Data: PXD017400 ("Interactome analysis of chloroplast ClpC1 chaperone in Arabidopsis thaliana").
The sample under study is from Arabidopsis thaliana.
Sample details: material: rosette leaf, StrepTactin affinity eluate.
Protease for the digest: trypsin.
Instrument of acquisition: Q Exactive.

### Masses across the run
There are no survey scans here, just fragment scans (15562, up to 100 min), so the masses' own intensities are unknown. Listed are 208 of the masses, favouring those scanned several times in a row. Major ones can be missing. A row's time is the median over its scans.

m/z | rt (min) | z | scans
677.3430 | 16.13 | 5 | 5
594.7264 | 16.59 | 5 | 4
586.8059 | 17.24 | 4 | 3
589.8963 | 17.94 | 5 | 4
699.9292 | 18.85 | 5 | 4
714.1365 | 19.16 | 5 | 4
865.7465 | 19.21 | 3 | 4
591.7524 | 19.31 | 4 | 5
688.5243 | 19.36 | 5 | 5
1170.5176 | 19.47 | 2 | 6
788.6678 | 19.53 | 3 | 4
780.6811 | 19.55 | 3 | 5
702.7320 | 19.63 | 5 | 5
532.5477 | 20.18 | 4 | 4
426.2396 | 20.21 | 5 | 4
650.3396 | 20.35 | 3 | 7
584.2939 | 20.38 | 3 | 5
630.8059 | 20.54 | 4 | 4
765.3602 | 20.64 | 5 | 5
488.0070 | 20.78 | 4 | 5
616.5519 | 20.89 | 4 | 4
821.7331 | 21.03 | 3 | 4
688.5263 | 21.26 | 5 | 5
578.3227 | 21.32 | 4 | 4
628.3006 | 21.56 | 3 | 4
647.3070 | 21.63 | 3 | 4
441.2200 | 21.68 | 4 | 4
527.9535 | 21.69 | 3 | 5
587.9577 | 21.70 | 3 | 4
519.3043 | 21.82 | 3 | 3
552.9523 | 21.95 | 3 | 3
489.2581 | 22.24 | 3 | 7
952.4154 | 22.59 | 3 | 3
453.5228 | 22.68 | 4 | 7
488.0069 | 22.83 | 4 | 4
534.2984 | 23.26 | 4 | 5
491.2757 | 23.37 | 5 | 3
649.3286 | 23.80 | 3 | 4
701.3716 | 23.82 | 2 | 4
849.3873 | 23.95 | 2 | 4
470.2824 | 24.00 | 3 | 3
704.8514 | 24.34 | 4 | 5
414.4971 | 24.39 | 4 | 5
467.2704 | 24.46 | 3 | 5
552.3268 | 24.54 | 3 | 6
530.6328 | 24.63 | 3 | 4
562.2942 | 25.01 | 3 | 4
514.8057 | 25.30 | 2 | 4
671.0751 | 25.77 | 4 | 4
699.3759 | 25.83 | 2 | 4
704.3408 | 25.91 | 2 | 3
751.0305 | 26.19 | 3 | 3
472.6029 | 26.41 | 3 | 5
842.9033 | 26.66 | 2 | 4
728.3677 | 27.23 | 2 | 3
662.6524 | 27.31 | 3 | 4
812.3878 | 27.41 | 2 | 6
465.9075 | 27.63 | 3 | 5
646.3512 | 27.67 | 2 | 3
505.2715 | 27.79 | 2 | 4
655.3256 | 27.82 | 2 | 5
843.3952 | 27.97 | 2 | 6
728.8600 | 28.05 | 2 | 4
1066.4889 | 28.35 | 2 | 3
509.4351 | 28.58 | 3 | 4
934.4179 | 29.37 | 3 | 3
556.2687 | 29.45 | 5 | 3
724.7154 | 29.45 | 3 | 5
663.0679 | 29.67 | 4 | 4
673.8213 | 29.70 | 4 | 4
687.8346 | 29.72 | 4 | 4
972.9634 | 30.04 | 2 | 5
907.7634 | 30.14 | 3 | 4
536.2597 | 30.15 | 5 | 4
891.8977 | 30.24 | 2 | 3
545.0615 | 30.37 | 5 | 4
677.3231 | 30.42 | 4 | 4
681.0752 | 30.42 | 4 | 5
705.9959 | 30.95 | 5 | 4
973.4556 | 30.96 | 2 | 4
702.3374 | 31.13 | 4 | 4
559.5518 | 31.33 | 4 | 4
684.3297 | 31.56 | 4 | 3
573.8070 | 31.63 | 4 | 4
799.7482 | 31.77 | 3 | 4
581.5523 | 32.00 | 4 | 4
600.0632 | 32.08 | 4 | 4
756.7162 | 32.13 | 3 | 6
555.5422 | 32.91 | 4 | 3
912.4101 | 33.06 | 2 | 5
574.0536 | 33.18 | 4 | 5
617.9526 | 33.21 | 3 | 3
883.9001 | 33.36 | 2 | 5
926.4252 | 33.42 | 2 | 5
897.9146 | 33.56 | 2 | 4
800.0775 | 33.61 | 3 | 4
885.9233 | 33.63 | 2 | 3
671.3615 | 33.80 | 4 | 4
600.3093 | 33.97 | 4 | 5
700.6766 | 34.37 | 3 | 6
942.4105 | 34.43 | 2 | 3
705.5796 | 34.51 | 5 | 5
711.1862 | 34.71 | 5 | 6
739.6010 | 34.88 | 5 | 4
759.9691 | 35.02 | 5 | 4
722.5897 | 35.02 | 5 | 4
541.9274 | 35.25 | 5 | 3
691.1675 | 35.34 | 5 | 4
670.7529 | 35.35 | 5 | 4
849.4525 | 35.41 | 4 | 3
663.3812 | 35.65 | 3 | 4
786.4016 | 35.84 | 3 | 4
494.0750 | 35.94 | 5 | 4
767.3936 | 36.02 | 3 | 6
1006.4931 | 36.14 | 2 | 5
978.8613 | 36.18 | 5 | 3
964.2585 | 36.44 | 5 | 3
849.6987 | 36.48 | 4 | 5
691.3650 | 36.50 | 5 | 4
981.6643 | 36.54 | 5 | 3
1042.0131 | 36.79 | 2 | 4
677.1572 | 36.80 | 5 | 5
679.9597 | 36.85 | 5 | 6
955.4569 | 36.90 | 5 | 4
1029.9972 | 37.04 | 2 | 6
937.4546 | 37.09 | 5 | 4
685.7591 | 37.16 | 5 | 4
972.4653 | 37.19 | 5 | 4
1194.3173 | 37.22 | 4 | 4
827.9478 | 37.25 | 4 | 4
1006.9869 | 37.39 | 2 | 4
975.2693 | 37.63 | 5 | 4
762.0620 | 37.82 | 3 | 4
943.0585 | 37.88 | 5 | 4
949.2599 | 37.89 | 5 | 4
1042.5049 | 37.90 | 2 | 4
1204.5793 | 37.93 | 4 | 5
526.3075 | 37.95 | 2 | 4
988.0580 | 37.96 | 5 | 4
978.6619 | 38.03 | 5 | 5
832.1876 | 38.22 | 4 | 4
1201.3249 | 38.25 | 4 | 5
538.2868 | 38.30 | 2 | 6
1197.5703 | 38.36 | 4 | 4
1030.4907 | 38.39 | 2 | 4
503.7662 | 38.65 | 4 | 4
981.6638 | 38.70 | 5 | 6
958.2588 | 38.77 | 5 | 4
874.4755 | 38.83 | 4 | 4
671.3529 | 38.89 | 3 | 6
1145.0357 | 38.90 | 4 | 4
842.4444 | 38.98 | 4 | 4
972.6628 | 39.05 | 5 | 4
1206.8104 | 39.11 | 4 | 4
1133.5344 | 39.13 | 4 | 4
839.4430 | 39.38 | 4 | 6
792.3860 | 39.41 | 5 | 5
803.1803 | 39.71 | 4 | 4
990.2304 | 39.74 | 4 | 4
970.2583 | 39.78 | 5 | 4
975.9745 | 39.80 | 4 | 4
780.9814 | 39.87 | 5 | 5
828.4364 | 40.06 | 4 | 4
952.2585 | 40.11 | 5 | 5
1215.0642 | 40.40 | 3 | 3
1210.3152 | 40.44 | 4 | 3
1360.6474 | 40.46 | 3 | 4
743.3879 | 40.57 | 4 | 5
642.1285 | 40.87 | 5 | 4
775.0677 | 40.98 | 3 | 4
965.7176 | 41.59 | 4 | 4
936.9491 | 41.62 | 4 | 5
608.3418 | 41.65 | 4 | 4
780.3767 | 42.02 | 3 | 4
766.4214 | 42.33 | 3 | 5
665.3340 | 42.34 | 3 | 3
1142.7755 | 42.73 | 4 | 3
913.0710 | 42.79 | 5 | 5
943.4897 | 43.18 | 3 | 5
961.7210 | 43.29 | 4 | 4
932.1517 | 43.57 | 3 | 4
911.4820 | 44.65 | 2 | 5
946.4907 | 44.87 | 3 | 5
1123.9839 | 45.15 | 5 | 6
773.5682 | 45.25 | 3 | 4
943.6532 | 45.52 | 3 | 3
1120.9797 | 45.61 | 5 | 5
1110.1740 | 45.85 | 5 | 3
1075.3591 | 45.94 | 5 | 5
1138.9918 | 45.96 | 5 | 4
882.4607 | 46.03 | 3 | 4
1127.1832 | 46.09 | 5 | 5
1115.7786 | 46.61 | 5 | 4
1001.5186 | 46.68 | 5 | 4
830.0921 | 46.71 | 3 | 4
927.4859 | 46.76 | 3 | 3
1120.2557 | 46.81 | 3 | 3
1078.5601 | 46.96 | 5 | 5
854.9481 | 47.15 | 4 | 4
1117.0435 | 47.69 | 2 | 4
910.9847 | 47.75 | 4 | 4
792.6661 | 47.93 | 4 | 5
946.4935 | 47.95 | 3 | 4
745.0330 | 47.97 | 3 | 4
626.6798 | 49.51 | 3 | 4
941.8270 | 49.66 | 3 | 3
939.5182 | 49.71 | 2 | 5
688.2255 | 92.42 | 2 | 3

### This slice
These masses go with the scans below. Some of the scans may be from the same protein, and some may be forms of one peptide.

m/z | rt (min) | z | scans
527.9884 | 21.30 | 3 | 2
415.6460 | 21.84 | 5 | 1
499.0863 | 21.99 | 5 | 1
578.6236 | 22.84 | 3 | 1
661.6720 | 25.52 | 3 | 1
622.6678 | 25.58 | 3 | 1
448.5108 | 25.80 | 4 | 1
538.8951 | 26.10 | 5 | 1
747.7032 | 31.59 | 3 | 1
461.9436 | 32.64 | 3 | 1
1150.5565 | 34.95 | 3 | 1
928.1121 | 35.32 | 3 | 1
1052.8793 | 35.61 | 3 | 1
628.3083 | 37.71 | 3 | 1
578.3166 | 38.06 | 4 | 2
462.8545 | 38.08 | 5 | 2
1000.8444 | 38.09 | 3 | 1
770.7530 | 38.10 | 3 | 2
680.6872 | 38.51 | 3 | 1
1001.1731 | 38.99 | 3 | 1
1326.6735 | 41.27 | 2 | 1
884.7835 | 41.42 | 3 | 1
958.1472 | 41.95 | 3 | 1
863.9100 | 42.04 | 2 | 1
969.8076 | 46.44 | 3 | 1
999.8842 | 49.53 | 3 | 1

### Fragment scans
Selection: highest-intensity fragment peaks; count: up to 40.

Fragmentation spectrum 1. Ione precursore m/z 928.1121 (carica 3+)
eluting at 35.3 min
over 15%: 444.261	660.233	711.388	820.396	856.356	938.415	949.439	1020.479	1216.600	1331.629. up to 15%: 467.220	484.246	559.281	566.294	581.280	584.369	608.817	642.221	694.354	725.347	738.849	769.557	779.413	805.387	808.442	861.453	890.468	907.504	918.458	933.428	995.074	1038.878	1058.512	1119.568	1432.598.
Fragment annotation:
  444.26 y4
  559.28 y5
  820.40 y7
  949.44 y8
  1020.48 y9
  1216.60 y11
  1331.63 y12
  938.42 y17++
  484.25 b5
  711.39 b7
  808.44 b8
  907.50 b9
  467.22 b5-NH3
  694.35 b7-NH3
  890.47 b9-NH3
  660.23 int(PEGC[+57.0215]TD)
First choice: GAQQVNLPVPEGC[+57.0215]TDPVAENFDPTAR (90%)

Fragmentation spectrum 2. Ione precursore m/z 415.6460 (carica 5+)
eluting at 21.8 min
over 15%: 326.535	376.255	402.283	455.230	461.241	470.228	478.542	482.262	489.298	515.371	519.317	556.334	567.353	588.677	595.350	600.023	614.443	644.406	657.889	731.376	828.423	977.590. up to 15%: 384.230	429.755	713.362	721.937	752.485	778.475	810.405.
Fragment annotation:
  402.28 y3
  515.37 y4
  614.44 y5
  376.26 y6++
  977.59 y8
  489.30 y8++
  326.54 y8+++
  657.89 y11++
  721.94 y12++
  778.48 y13++
  519.32 y13+++
  600.02 y15+++
First choice: YLNQLKLSHPEHVLVKR (99%)

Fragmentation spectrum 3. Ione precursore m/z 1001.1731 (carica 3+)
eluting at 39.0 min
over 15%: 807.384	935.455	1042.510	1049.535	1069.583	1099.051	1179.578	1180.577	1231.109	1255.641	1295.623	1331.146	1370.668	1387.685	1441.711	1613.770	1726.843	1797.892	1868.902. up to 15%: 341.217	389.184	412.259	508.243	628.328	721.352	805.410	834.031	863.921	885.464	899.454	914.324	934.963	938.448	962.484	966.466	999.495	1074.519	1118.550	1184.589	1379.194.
Fragment annotation:
  885.46 y8
  1069.58 y10
  1184.59 y11
  1255.64 y12
  628.33 y12++
  1370.67 y13
  1441.71 y14
  721.35 y14++
  1613.77 y16
  807.38 y16++
  1726.84 y17
  863.92 y17++
  1797.89 y18
  899.45 y18++
  1868.90 y19
  934.96 y19++
  1042.51 y21++
  1099.05 y22++
  1180.58 y23++
  1231.11 y24++
  1295.62 y25++
  1331.15 y26++
  1387.69 y27++
  341.22 b3
  412.26 b4
  805.41 b7
  1379.19 y27-NH3++
First choice: VQLAETYLSQAALGDAN[+0.9840]ADAIGRGTFYGK (99%)

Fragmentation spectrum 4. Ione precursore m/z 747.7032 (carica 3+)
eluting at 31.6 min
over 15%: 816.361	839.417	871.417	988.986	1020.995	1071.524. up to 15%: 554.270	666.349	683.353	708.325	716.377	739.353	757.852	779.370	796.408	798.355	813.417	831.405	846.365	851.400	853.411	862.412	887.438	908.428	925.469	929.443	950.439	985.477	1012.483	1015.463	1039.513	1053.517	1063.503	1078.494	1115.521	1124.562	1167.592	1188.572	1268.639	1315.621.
Fragment annotation:
  666.35 y5
  1188.57 y9
  871.42 y14++
  985.48 y16++
  1021.00 y17++
  1071.52 y18++
  1053.52 b10
  1315.62 b12
  1124.56 y9-CH4SO
  839.42 y14-CH4SO++
  862.41 y14-H2O++
  1012.48 y17-NH3++
  1039.51 y18-CH4SO++
  779.37 b14-H2O++
  554.27 int(PRAND)
First choice: VTALDPRANDFDLM[+15.9949]YEQVK (90%)

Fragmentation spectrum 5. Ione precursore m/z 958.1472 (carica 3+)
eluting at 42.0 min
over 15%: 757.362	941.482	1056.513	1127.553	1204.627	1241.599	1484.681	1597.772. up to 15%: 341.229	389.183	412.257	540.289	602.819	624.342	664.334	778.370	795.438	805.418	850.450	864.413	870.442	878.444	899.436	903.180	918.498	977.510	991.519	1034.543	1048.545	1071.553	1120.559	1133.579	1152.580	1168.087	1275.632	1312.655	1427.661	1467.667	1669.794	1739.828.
Relative to scan 3, this peptide measures about 129.08 Da lighter. The peaks in common include scan 3's b4 and b7. Shifted by that mass: scan 3's y13 to 1241.60 (y12 here), y16 to 1484.68 (y15 here), y17 to 1597.77 (y16 here), y19 to 1739.83 (y18 here).
Fragment annotation:
  757.36 y7
  870.44 y8
  941.48 y9
  1056.51 y10
  1127.55 y11
  1241.60 y12
  1427.66 y14
  1484.68 y15
  1597.77 y16
  1739.83 y18
  412.26 b4
  805.42 b7
  918.50 b8
  1133.58 b10
  1204.63 b11
  1467.67 y15-NH3
  624.34 b6-H2O
First choice: VQLAETYLSQAALGDANADAIGRGTFYG (99%)

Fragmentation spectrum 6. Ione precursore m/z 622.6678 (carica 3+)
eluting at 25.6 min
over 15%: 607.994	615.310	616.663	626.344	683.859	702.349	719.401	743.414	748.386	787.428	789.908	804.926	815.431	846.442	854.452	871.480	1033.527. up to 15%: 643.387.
Fragment annotation:
  626.34 y10++
  683.86 y11++
  748.39 y12++
  804.93 y13++
  615.31 b5
  702.35 b6
  815.43 b7
  789.91 b13++
  846.44 b14++
  743.41 y6-NH3
  871.48 y7-NH3
  616.66 precursor-H2O+++
First choice: TRLEDSIYQNTTRLR (99%)

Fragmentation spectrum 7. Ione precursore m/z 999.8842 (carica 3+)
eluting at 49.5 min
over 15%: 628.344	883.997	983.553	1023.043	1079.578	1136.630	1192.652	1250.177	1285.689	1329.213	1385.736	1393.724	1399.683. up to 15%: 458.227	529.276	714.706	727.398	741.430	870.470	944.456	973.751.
Fragment annotation:
  458.23 y4
  529.28 y5
  628.34 y6
  741.43 y7
  870.47 y8
  983.55 y9
  884.00 y16++
  1023.04 y18++
  1079.58 y19++
  1192.65 y21++
  1250.18 y22++
  1285.69 y23++
  1329.21 y24++
  727.40 b7
First choice: VIQSADLLLYDRLVSNDVLELVAPDAR (99%)

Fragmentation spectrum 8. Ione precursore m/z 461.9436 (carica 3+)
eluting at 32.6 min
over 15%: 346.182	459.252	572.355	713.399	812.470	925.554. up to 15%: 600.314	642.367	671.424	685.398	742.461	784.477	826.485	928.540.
Fragment annotation:
  346.18 y4
  572.36 y6
  671.42 y7
  742.46 y8
  928.54 y9
  642.37 b5
  713.40 b6
  812.47 b7
  925.55 b8
  784.48 a7
First choice: LVDKWAVLIGGGR (99%)

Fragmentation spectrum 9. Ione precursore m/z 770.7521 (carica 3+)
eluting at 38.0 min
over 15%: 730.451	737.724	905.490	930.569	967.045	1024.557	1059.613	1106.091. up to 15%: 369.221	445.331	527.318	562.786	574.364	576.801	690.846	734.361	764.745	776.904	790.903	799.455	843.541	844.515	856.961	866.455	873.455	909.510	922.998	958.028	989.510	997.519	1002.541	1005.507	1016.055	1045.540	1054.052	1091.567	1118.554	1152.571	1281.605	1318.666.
Fragment annotation:
  574.36 y5
  730.45 y7
  843.54 y8
  930.57 y9
  1059.61 y10
  967.05 y17++
  1024.56 y18++
  1106.09 y19++
  737.72 y19+++
  1005.51 b8
  1152.57 b9
  690.85 b11++
  734.36 b12++
  790.90 b13++
  997.52 b17++
  1054.05 b18++
  958.03 y17-H2O++
  1016.06 y18-NH3++
  1045.54 b18-NH3++
  764.75 precursor-H2O+++
First choice: VYDDEVRKFVESLGVEKIGK (99%)

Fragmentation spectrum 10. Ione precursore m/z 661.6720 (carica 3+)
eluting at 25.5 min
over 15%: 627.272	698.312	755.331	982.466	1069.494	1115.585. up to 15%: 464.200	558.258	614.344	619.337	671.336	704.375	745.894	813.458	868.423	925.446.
Fragment annotation:
  627.27 y5
  698.31 y6
  755.33 y7
  868.42 y8
  925.45 y9
  982.47 y10
  1069.49 y11
  813.46 b7
  1115.59 b11
First choice: AKHYLSLTSGGLGAYSDSR (90%)

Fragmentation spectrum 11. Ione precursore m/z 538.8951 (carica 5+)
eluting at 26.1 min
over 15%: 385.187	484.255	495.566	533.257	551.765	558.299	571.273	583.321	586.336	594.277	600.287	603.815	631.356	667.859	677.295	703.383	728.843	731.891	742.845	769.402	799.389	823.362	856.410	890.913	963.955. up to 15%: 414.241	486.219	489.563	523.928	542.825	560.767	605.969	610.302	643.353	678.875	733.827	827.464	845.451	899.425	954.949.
Fragment annotation:
  542.83 y10++
  586.34 y11++
  667.86 y12++
  703.38 y13++
  731.89 y14++
  845.45 y17++
  558.30 b11++
  643.35 b13++
  678.88 b14++
First choice: AKHYLSLTSGGLGAYSDSRGLPGVRK (90%)

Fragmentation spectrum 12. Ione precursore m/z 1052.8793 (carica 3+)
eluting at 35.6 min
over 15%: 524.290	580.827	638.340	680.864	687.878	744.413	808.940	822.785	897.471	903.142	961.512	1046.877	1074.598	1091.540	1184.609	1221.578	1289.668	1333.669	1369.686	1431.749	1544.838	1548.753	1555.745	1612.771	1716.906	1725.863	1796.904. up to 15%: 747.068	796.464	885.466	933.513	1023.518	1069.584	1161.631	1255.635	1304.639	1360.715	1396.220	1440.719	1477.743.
Relative to scan 3, this peptide measures about 155.12 Da heavier. The peaks in common include that scan's y8, y10, y11 and y12.
Fragment annotation:
  885.47 y8
  1069.58 y10
  1184.61 y11
  1255.64 y12
  1369.69 y13
  1440.72 y14
  1555.75 y15
  1612.77 y16
  1725.86 y17
  1796.90 y18
  961.51 b8
  1074.60 b9
  1161.63 b10
  1289.67 b11
  1360.72 b12
  680.86 b12++
  1431.75 b13
  1544.84 b14
  1716.91 b16
  933.51 a8
  1046.88 precursor-H2O+++
First choice: RVQLAETYLSQAALGDANADAIGRGTFYGK (90%)

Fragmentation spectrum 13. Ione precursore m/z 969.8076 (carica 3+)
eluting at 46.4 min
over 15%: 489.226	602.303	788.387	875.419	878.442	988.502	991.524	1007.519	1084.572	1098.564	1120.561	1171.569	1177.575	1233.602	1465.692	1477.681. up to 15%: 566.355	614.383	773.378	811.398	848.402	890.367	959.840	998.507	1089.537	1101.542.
Fragment annotation:
  489.23 y4
  602.30 y5
  788.39 y6
  875.42 y7
  988.50 y8
  1233.60 y11
  1477.68 y13
  811.40 b7
  1007.52 b9
  773.38 b13++
First choice: EGVKYFSPVYLFDEGSTISWIPC[+57.0215]GR (90%)

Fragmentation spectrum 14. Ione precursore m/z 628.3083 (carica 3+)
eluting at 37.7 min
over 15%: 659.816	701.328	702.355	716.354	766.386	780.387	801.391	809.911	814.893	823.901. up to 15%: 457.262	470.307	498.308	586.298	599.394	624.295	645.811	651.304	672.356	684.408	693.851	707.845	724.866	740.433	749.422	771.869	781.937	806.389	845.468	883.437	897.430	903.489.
Fragment annotation:
  457.26 b5
  586.30 b6
  701.33 b7
  624.30 b11++
  659.82 b12++
  716.35 b13++
  780.39 b14++
  823.90 b15++
  897.43 b16++
  651.30 b12-NH3++
  707.85 b13-NH3++
  771.87 b14-NH3++
  814.89 b15-H2O++
First choice: RAASAEDNFERALQSFA (99%)

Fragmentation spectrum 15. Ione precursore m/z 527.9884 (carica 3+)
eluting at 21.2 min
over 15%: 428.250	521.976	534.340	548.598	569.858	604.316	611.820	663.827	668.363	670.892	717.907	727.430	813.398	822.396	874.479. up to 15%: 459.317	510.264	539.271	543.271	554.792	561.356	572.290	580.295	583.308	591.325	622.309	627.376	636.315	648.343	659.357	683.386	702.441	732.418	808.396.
Fragment annotation:
  459.32 y3
  534.34 y9++
  569.86 y10++
  627.38 y11++
  670.89 y12++
  727.43 y13++
First choice: KLSDAPLAIVDKRR (90%)

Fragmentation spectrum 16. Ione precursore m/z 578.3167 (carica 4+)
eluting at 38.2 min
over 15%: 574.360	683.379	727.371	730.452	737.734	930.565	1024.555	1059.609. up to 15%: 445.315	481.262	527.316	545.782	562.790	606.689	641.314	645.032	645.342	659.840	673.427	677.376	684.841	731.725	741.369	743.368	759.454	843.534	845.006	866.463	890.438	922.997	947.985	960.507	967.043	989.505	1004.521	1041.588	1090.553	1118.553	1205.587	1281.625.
Same neutral mass as scan 9, at another charge and at about the same time. Shared peaks include that scan's y5, y7, y8, y9, y10, y17++, y18++ and y19+++.
Fragment annotation:
  445.32 y4
  574.36 y5
  673.43 y6
  730.45 y7
  843.53 y8
  930.57 y9
  1059.61 y10
  845.01 y15++
  606.69 y16+++
  967.04 y17++
  645.03 y17+++
  1024.56 y18++
  683.38 y18+++
  737.73 y19+++
  1041.59 y10-H2O
First choice: VYDDEVRKFVESLGVEKIGK (99%)

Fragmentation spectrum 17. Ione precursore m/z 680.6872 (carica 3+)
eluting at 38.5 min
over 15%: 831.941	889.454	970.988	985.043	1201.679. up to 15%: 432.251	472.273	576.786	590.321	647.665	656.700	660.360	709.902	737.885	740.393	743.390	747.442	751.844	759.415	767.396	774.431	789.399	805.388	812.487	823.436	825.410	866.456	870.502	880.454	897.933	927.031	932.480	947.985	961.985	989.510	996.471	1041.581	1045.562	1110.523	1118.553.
Against scan 9, this peptide measures about 270.19 Da lighter. Shifted by that mass, divided by the ion's charge: scan 9's y9 to 660.36 (y6 here), y17++ to 831.94 (y14++ here), y18++ to 889.45 (y15++ here), y19++ to 970.99 (y16++ here).
Fragment annotation:
  432.25 y4
  660.36 y6
  789.40 y7
  709.90 y12++
  774.43 y13++
  831.94 y14++
  889.45 y15++
  970.99 y16++
  576.79 b9++
  823.44 y14-NH3++
  880.45 y15-H2O++
  961.99 y16-H2O++
First choice: VYDDEVRKFVES[+27.9949]LGVEK (85%) / none of these (15%)

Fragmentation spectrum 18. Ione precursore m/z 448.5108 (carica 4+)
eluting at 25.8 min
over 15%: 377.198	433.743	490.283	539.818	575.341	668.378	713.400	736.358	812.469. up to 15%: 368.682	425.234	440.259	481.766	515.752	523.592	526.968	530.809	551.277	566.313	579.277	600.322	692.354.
Fragment annotation:
  377.20 y7++
  433.74 y8++
  490.28 y9++
  539.82 y10++
  575.34 y11++
  668.38 y12++
  713.40 b6
  812.47 b7
  736.36 y7-NH3
  368.68 y7-NH3++
  481.77 y9-NH3++
First choice: LVDKWAVLIGGGRNHR (90%)

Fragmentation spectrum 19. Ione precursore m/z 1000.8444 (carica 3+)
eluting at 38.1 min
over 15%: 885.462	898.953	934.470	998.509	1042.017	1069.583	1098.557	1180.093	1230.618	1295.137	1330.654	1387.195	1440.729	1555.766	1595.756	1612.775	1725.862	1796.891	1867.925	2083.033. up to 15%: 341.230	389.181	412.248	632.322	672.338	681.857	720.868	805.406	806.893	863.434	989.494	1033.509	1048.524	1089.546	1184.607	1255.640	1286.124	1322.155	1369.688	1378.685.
Relative to scan 3, this peptide measures about 0.99 Da lighter. Shared peaks include scan 3's b7, y8, y10, y11 and y12. Shifted by that mass, divided by the ion's charge: that scan's y13 to 1369.69, y14 to 1440.73, y14++ to 720.87, y16 to 1612.78, y16++ to 806.89.
Fragment annotation:
  672.34 y6
  885.46 y8
  1069.58 y10
  1184.61 y11
  1255.64 y12
  1369.69 y13
  1440.73 y14
  720.87 y14++
  1555.77 y15
  1612.78 y16
  806.89 y16++
  1725.86 y17
  863.43 y17++
  1796.89 y18
  898.95 y18++
  1867.93 y19
  934.47 y19++
  998.51 y20++
  2083.03 y21
  1042.02 y21++
  1098.56 y22++
  1180.09 y23++
  1230.62 y24++
  1295.14 y25++
  1330.65 y26++
  1387.20 y27++
  805.41 b7
  1595.76 y16-NH3
  989.49 y20-H2O++
  1033.51 y21-NH3++
  1089.55 y22-H2O++
  1286.12 y25-H2O++
  1322.16 y26-NH3++
  1378.69 y27-NH3++
First choice: VQLAETYLSQAALGDANADAIGRGTFYGK (99%)

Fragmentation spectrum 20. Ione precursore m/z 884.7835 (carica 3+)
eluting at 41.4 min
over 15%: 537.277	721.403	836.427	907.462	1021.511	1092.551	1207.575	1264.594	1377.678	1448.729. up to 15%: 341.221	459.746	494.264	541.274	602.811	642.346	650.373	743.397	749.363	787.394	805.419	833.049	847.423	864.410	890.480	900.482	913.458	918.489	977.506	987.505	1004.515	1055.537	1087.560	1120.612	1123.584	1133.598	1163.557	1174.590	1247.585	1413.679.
Compared with scan 5, this peptide measures about 220.09 Da lighter. Shared peaks include that scan's b7, b8 and b10. Moved by the same mass: scan 5's y7 to 537.28 (y5 here), y9 to 721.40 (y7 here), y10 to 836.43 (y8 here), y11 to 907.46 (y9 here), y12 to 1021.51 (y10 here).
Fragment annotation:
  537.28 y5
  650.37 y6
  721.40 y7
  836.43 y8
  907.46 y9
  1021.51 y10
  1092.55 y11
  1207.58 y12
  1264.59 y13
  1377.68 y14
  1448.73 y15
  341.22 b3
  642.35 b6
  805.42 b7
  918.49 b8
  1133.60 b10
  1247.59 y13-NH3
  787.39 b7-H2O
  900.48 b8-H2O
  987.51 b9-H2O
First choice: VQLAETYLSQAALGDANADAIGRGTF (99%)

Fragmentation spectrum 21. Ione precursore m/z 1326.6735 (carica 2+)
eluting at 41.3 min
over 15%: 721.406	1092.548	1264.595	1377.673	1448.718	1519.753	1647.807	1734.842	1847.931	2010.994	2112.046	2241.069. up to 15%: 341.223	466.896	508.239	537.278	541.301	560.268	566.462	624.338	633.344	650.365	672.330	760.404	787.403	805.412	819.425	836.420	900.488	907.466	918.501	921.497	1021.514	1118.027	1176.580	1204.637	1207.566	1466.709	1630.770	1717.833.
The same neutral mass as scan 20, at another charge and at about the same time. Shared peaks include scan 20's y8, y9, y10, y11, y12, y13, y14 and y15.
Fragment annotation:
  537.28 y5
  650.37 y6
  721.41 y7
  836.42 y8
  907.47 y9
  1021.51 y10
  1092.55 y11
  1207.57 y12
  1264.60 y13
  1377.67 y14
  1448.72 y15
  1519.75 y16
  1647.81 y17
  1734.84 y18
  1847.93 y19
  2010.99 y20
  2112.05 y21
  2241.07 y22
  341.22 b3
  541.30 b5
  805.41 b7
  918.50 b8
  1204.64 b11
  633.34 y6-NH3
  1630.77 y17-NH3
  1717.83 y18-NH3
  624.34 b6-H2O
  787.40 b7-H2O
  900.49 b8-H2O
First choice: VQLAETYLSQAALGDANADAIGRGTF (99%)

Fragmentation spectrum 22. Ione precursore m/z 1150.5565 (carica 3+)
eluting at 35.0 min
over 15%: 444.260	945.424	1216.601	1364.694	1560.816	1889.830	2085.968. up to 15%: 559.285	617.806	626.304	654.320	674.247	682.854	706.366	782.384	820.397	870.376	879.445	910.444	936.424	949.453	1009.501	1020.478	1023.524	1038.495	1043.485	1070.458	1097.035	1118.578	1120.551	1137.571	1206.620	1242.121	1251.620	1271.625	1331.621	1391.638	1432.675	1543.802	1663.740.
Against scan 1, this peptide measures about 667.33 Da heavier. The peaks in common include scan 1's y4, y5, y7, y8, y9, y11 and y12.
Fragment annotation:
  444.26 y4
  559.29 y5
  820.40 y7
  949.45 y8
  1020.48 y9
  1216.60 y11
  1331.62 y12
  1432.68 y13
  1663.74 y15
  1889.83 y17
  945.42 y17++
  2085.97 y19
  1043.49 y19++
  654.32 b6
  782.38 b8
  910.44 b9
  1038.50 b10
  1137.57 b11
  1251.62 b12
  626.30 b12++
  1364.69 b13
  682.85 b13++
  1560.82 b15
  1009.50 b19++
  936.42 y17-H2O++
  1120.55 b11-NH3
  617.81 b12-NH3++
  1543.80 b15-NH3
  1242.12 b24-H2O++
  674.25 int(PEGC[+71.0371]TD)
First choice: GTFYGKGAQQVNLPVPEGC[+71.0371]TDPVAENFDPTAR (75%) / none of these (25%)

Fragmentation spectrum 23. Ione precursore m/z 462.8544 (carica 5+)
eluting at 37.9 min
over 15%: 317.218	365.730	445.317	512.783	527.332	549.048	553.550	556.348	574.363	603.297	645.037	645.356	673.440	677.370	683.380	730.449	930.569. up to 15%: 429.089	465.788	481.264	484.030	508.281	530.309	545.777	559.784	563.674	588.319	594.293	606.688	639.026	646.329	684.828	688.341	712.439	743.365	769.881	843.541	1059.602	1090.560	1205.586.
Same neutral mass as scan 9, in a different charge state and at about the same time. Shared peaks include scan 9's y5, y7, y8, y9 and y10.
Fragment annotation:
  317.22 y3
  445.32 y4
  574.36 y5
  673.44 y6
  730.45 y7
  365.73 y7++
  843.54 y8
  930.57 y9
  465.79 y9++
  1059.60 y10
  530.31 y10++
  563.67 y15+++
  606.69 y16+++
  645.04 y17+++
  683.38 y18+++
  556.35 y5-H2O
  712.44 y7-H2O
First choice: VYDDEVRKFVESLGVEKIGK (99%)

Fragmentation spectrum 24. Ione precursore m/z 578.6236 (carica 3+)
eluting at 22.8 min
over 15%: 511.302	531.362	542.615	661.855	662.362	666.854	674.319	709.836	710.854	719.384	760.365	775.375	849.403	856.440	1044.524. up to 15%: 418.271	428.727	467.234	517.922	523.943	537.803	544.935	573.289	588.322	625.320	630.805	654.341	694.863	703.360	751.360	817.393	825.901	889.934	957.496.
Fragment annotation:
  662.36 y6
  719.38 y7
  856.44 y8
  428.73 y8++
  957.50 y9
  1044.52 y10
  573.29 y11++
  630.81 y12++
  674.32 y13++
  709.84 y14++
  760.37 y15++
  544.94 y16+++
  588.32 y5-NH3
  751.36 y15-H2O++
First choice: TLTASDTSTHGGFSVPR (99%)

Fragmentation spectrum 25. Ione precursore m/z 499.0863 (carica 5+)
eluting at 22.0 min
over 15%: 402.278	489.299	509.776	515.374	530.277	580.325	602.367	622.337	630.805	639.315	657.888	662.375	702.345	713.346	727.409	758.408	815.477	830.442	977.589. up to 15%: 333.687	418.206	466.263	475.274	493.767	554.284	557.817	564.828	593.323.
Relative to scan 2, the neutral mass is about 417.20 Da heavier. Recurring here: scan 2's y3, y4, y8, y8++ and y11++.
Fragment annotation:
  402.28 y3
  515.37 y4
  977.59 y8
  489.30 y8++
  557.82 y9++
  657.89 y11++
  418.21 b4
  580.33 b10-H2O++
First choice: SSSRYLNQLKLSHPEHVLVKR (90%)

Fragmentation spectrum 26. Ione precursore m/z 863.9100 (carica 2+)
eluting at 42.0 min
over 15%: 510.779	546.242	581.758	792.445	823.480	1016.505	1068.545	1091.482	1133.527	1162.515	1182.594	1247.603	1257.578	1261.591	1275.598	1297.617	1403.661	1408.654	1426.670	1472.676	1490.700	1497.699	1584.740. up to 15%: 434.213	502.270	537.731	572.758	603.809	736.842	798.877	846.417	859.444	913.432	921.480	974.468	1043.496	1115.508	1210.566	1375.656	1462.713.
Fragment annotation:
  792.45 y7
  921.48 y8
  1068.55 y9
  1182.59 y10
  1297.62 y11
  1426.67 y12
  1497.70 y13
  1584.74 y14
  1091.48 b10
  546.24 b10++
  1162.52 b11
  581.76 b11++
  1275.60 b12
  1403.66 b13
  1490.70 b14
  1408.65 y12-H2O
  537.73 b10-NH3++
  572.76 b11-H2O++
  1257.58 b12-H2O
  1472.68 b14-H2O
  736.84 b14-H2O++
  1247.60 a12
  1375.66 a13
First choice: AASAEDNFERALQSFA (99%)

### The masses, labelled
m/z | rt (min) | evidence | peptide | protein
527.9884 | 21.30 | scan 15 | KLSDAPLAIVDKRR | PRS5 (or a close relative)
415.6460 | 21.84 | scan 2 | YLNQLKLSHPEHVLVKR | At1g30630
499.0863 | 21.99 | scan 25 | SSSRYLNQLKLSHPEHVLVKR | At1g30630
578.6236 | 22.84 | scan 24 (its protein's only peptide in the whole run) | TLTASDTSTHGGFSVPR | ARF8 (or a close relative) (rests on one peptide)
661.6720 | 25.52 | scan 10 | AKHYLSLTSGGLGAYSDSR | GGAT1 (or a close relative)
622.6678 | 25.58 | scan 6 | TRLEDSIYQNTTRLR | PRS5
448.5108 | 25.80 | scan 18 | LVDKWAVLIGGGRNHR | QPT
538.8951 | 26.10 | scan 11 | AKHYLSLTSGGLGAYSDSRGLPGVRK | GGAT1 (or a close relative)
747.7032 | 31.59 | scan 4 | VTALDPRANDFDLM[+15.9949]YEQVK | At1g32060
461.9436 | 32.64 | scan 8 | LVDKWAVLIGGGR | QPT
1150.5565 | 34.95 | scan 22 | GTFYGKGAQQVNLPVPEGC[+71.0371]TDPVAENFDPTAR (uncertain) | RCA, if the peptide is right
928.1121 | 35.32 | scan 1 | GAQQVNLPVPEGC[+57.0215]TDPVAENFDPTAR | RCA
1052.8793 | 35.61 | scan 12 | RVQLAETYLSQAALGDANADAIGRGTFYGK | RCA
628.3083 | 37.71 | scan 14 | RAASAEDNFERALQSFA | At1g30630
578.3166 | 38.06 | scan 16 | VYDDEVRKFVESLGVEKIGK | RCA
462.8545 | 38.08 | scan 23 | VYDDEVRKFVESLGVEKIGK | RCA
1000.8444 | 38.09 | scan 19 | VQLAETYLSQAALGDANADAIGRGTFYGK | RCA
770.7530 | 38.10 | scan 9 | VYDDEVRKFVESLGVEKIGK | RCA
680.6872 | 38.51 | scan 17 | VYDDEVRKFVES[+27.9949]LGVEK | RCA
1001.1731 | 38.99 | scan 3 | VQLAETYLSQAALGDAN[+0.9840]ADAIGRGTFYGK | RCA
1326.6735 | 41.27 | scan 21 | VQLAETYLSQAALGDANADAIGRGTF | RCA
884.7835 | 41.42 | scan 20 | VQLAETYLSQAALGDANADAIGRGTF | RCA
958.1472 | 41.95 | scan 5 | VQLAETYLSQAALGDANADAIGRGTFYG | RCA
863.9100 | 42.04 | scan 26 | AASAEDNFERALQSFA | At1g30630
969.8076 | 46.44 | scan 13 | EGVKYFSPVYLFDEGSTISWIPC[+57.0215]GR | At1g32060
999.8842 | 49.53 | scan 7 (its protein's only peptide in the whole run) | VIQSADLLLYDRLVSNDVLELVAPDAR | UPM1 (rests on one peptide)

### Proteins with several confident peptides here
- Scans 1, 3, 5, 9, 12, 16, 17, 19, 20, 21 and 23: 7 peptides of Ribulose bisphosphate carboxylase/oxygenase activase, chloroplastic (RCA, P10896). These scans cover residues 352-371 and 409-464 of its 474 residues. Scan 22 may belong here too.
- Scans 2, 14, 25 and 26: 4 peptides of Coatomer subunit epsilon-1 (At1g30630, Q9SA78). These scans cover residues 256-292 of its 292 residues.
- Scans 4 and 13: 2 peptides of Phosphoribulokinase, chloroplastic (At1g32060, P25697). These scans cover residues 117-135 and 267-291 of its 395 residues.
- Scans 6 and 15: 2 peptides of Ribose-phosphate pyrophosphokinase 5, chloroplastic (PRS5, O64888). These scans cover residues 65-79 and 258-271 of its 394 residues. 1 of the peptides could also come from a close relative.
- Scans 8 and 18: 2 peptides of Nicotinate-nucleotide pyrophosphorylase [carboxylating], chloroplastic (QPT, Q9ZU32). These scans cover residues 179-194 of its 348 residues.
- Scans 10 and 11: 2 peptides of Glutamate--glyoxylate aminotransferase 1 (GGAT1, Q9LR30). These scans cover residues 89-114 of its 481 residues. Each could also come from a close relative.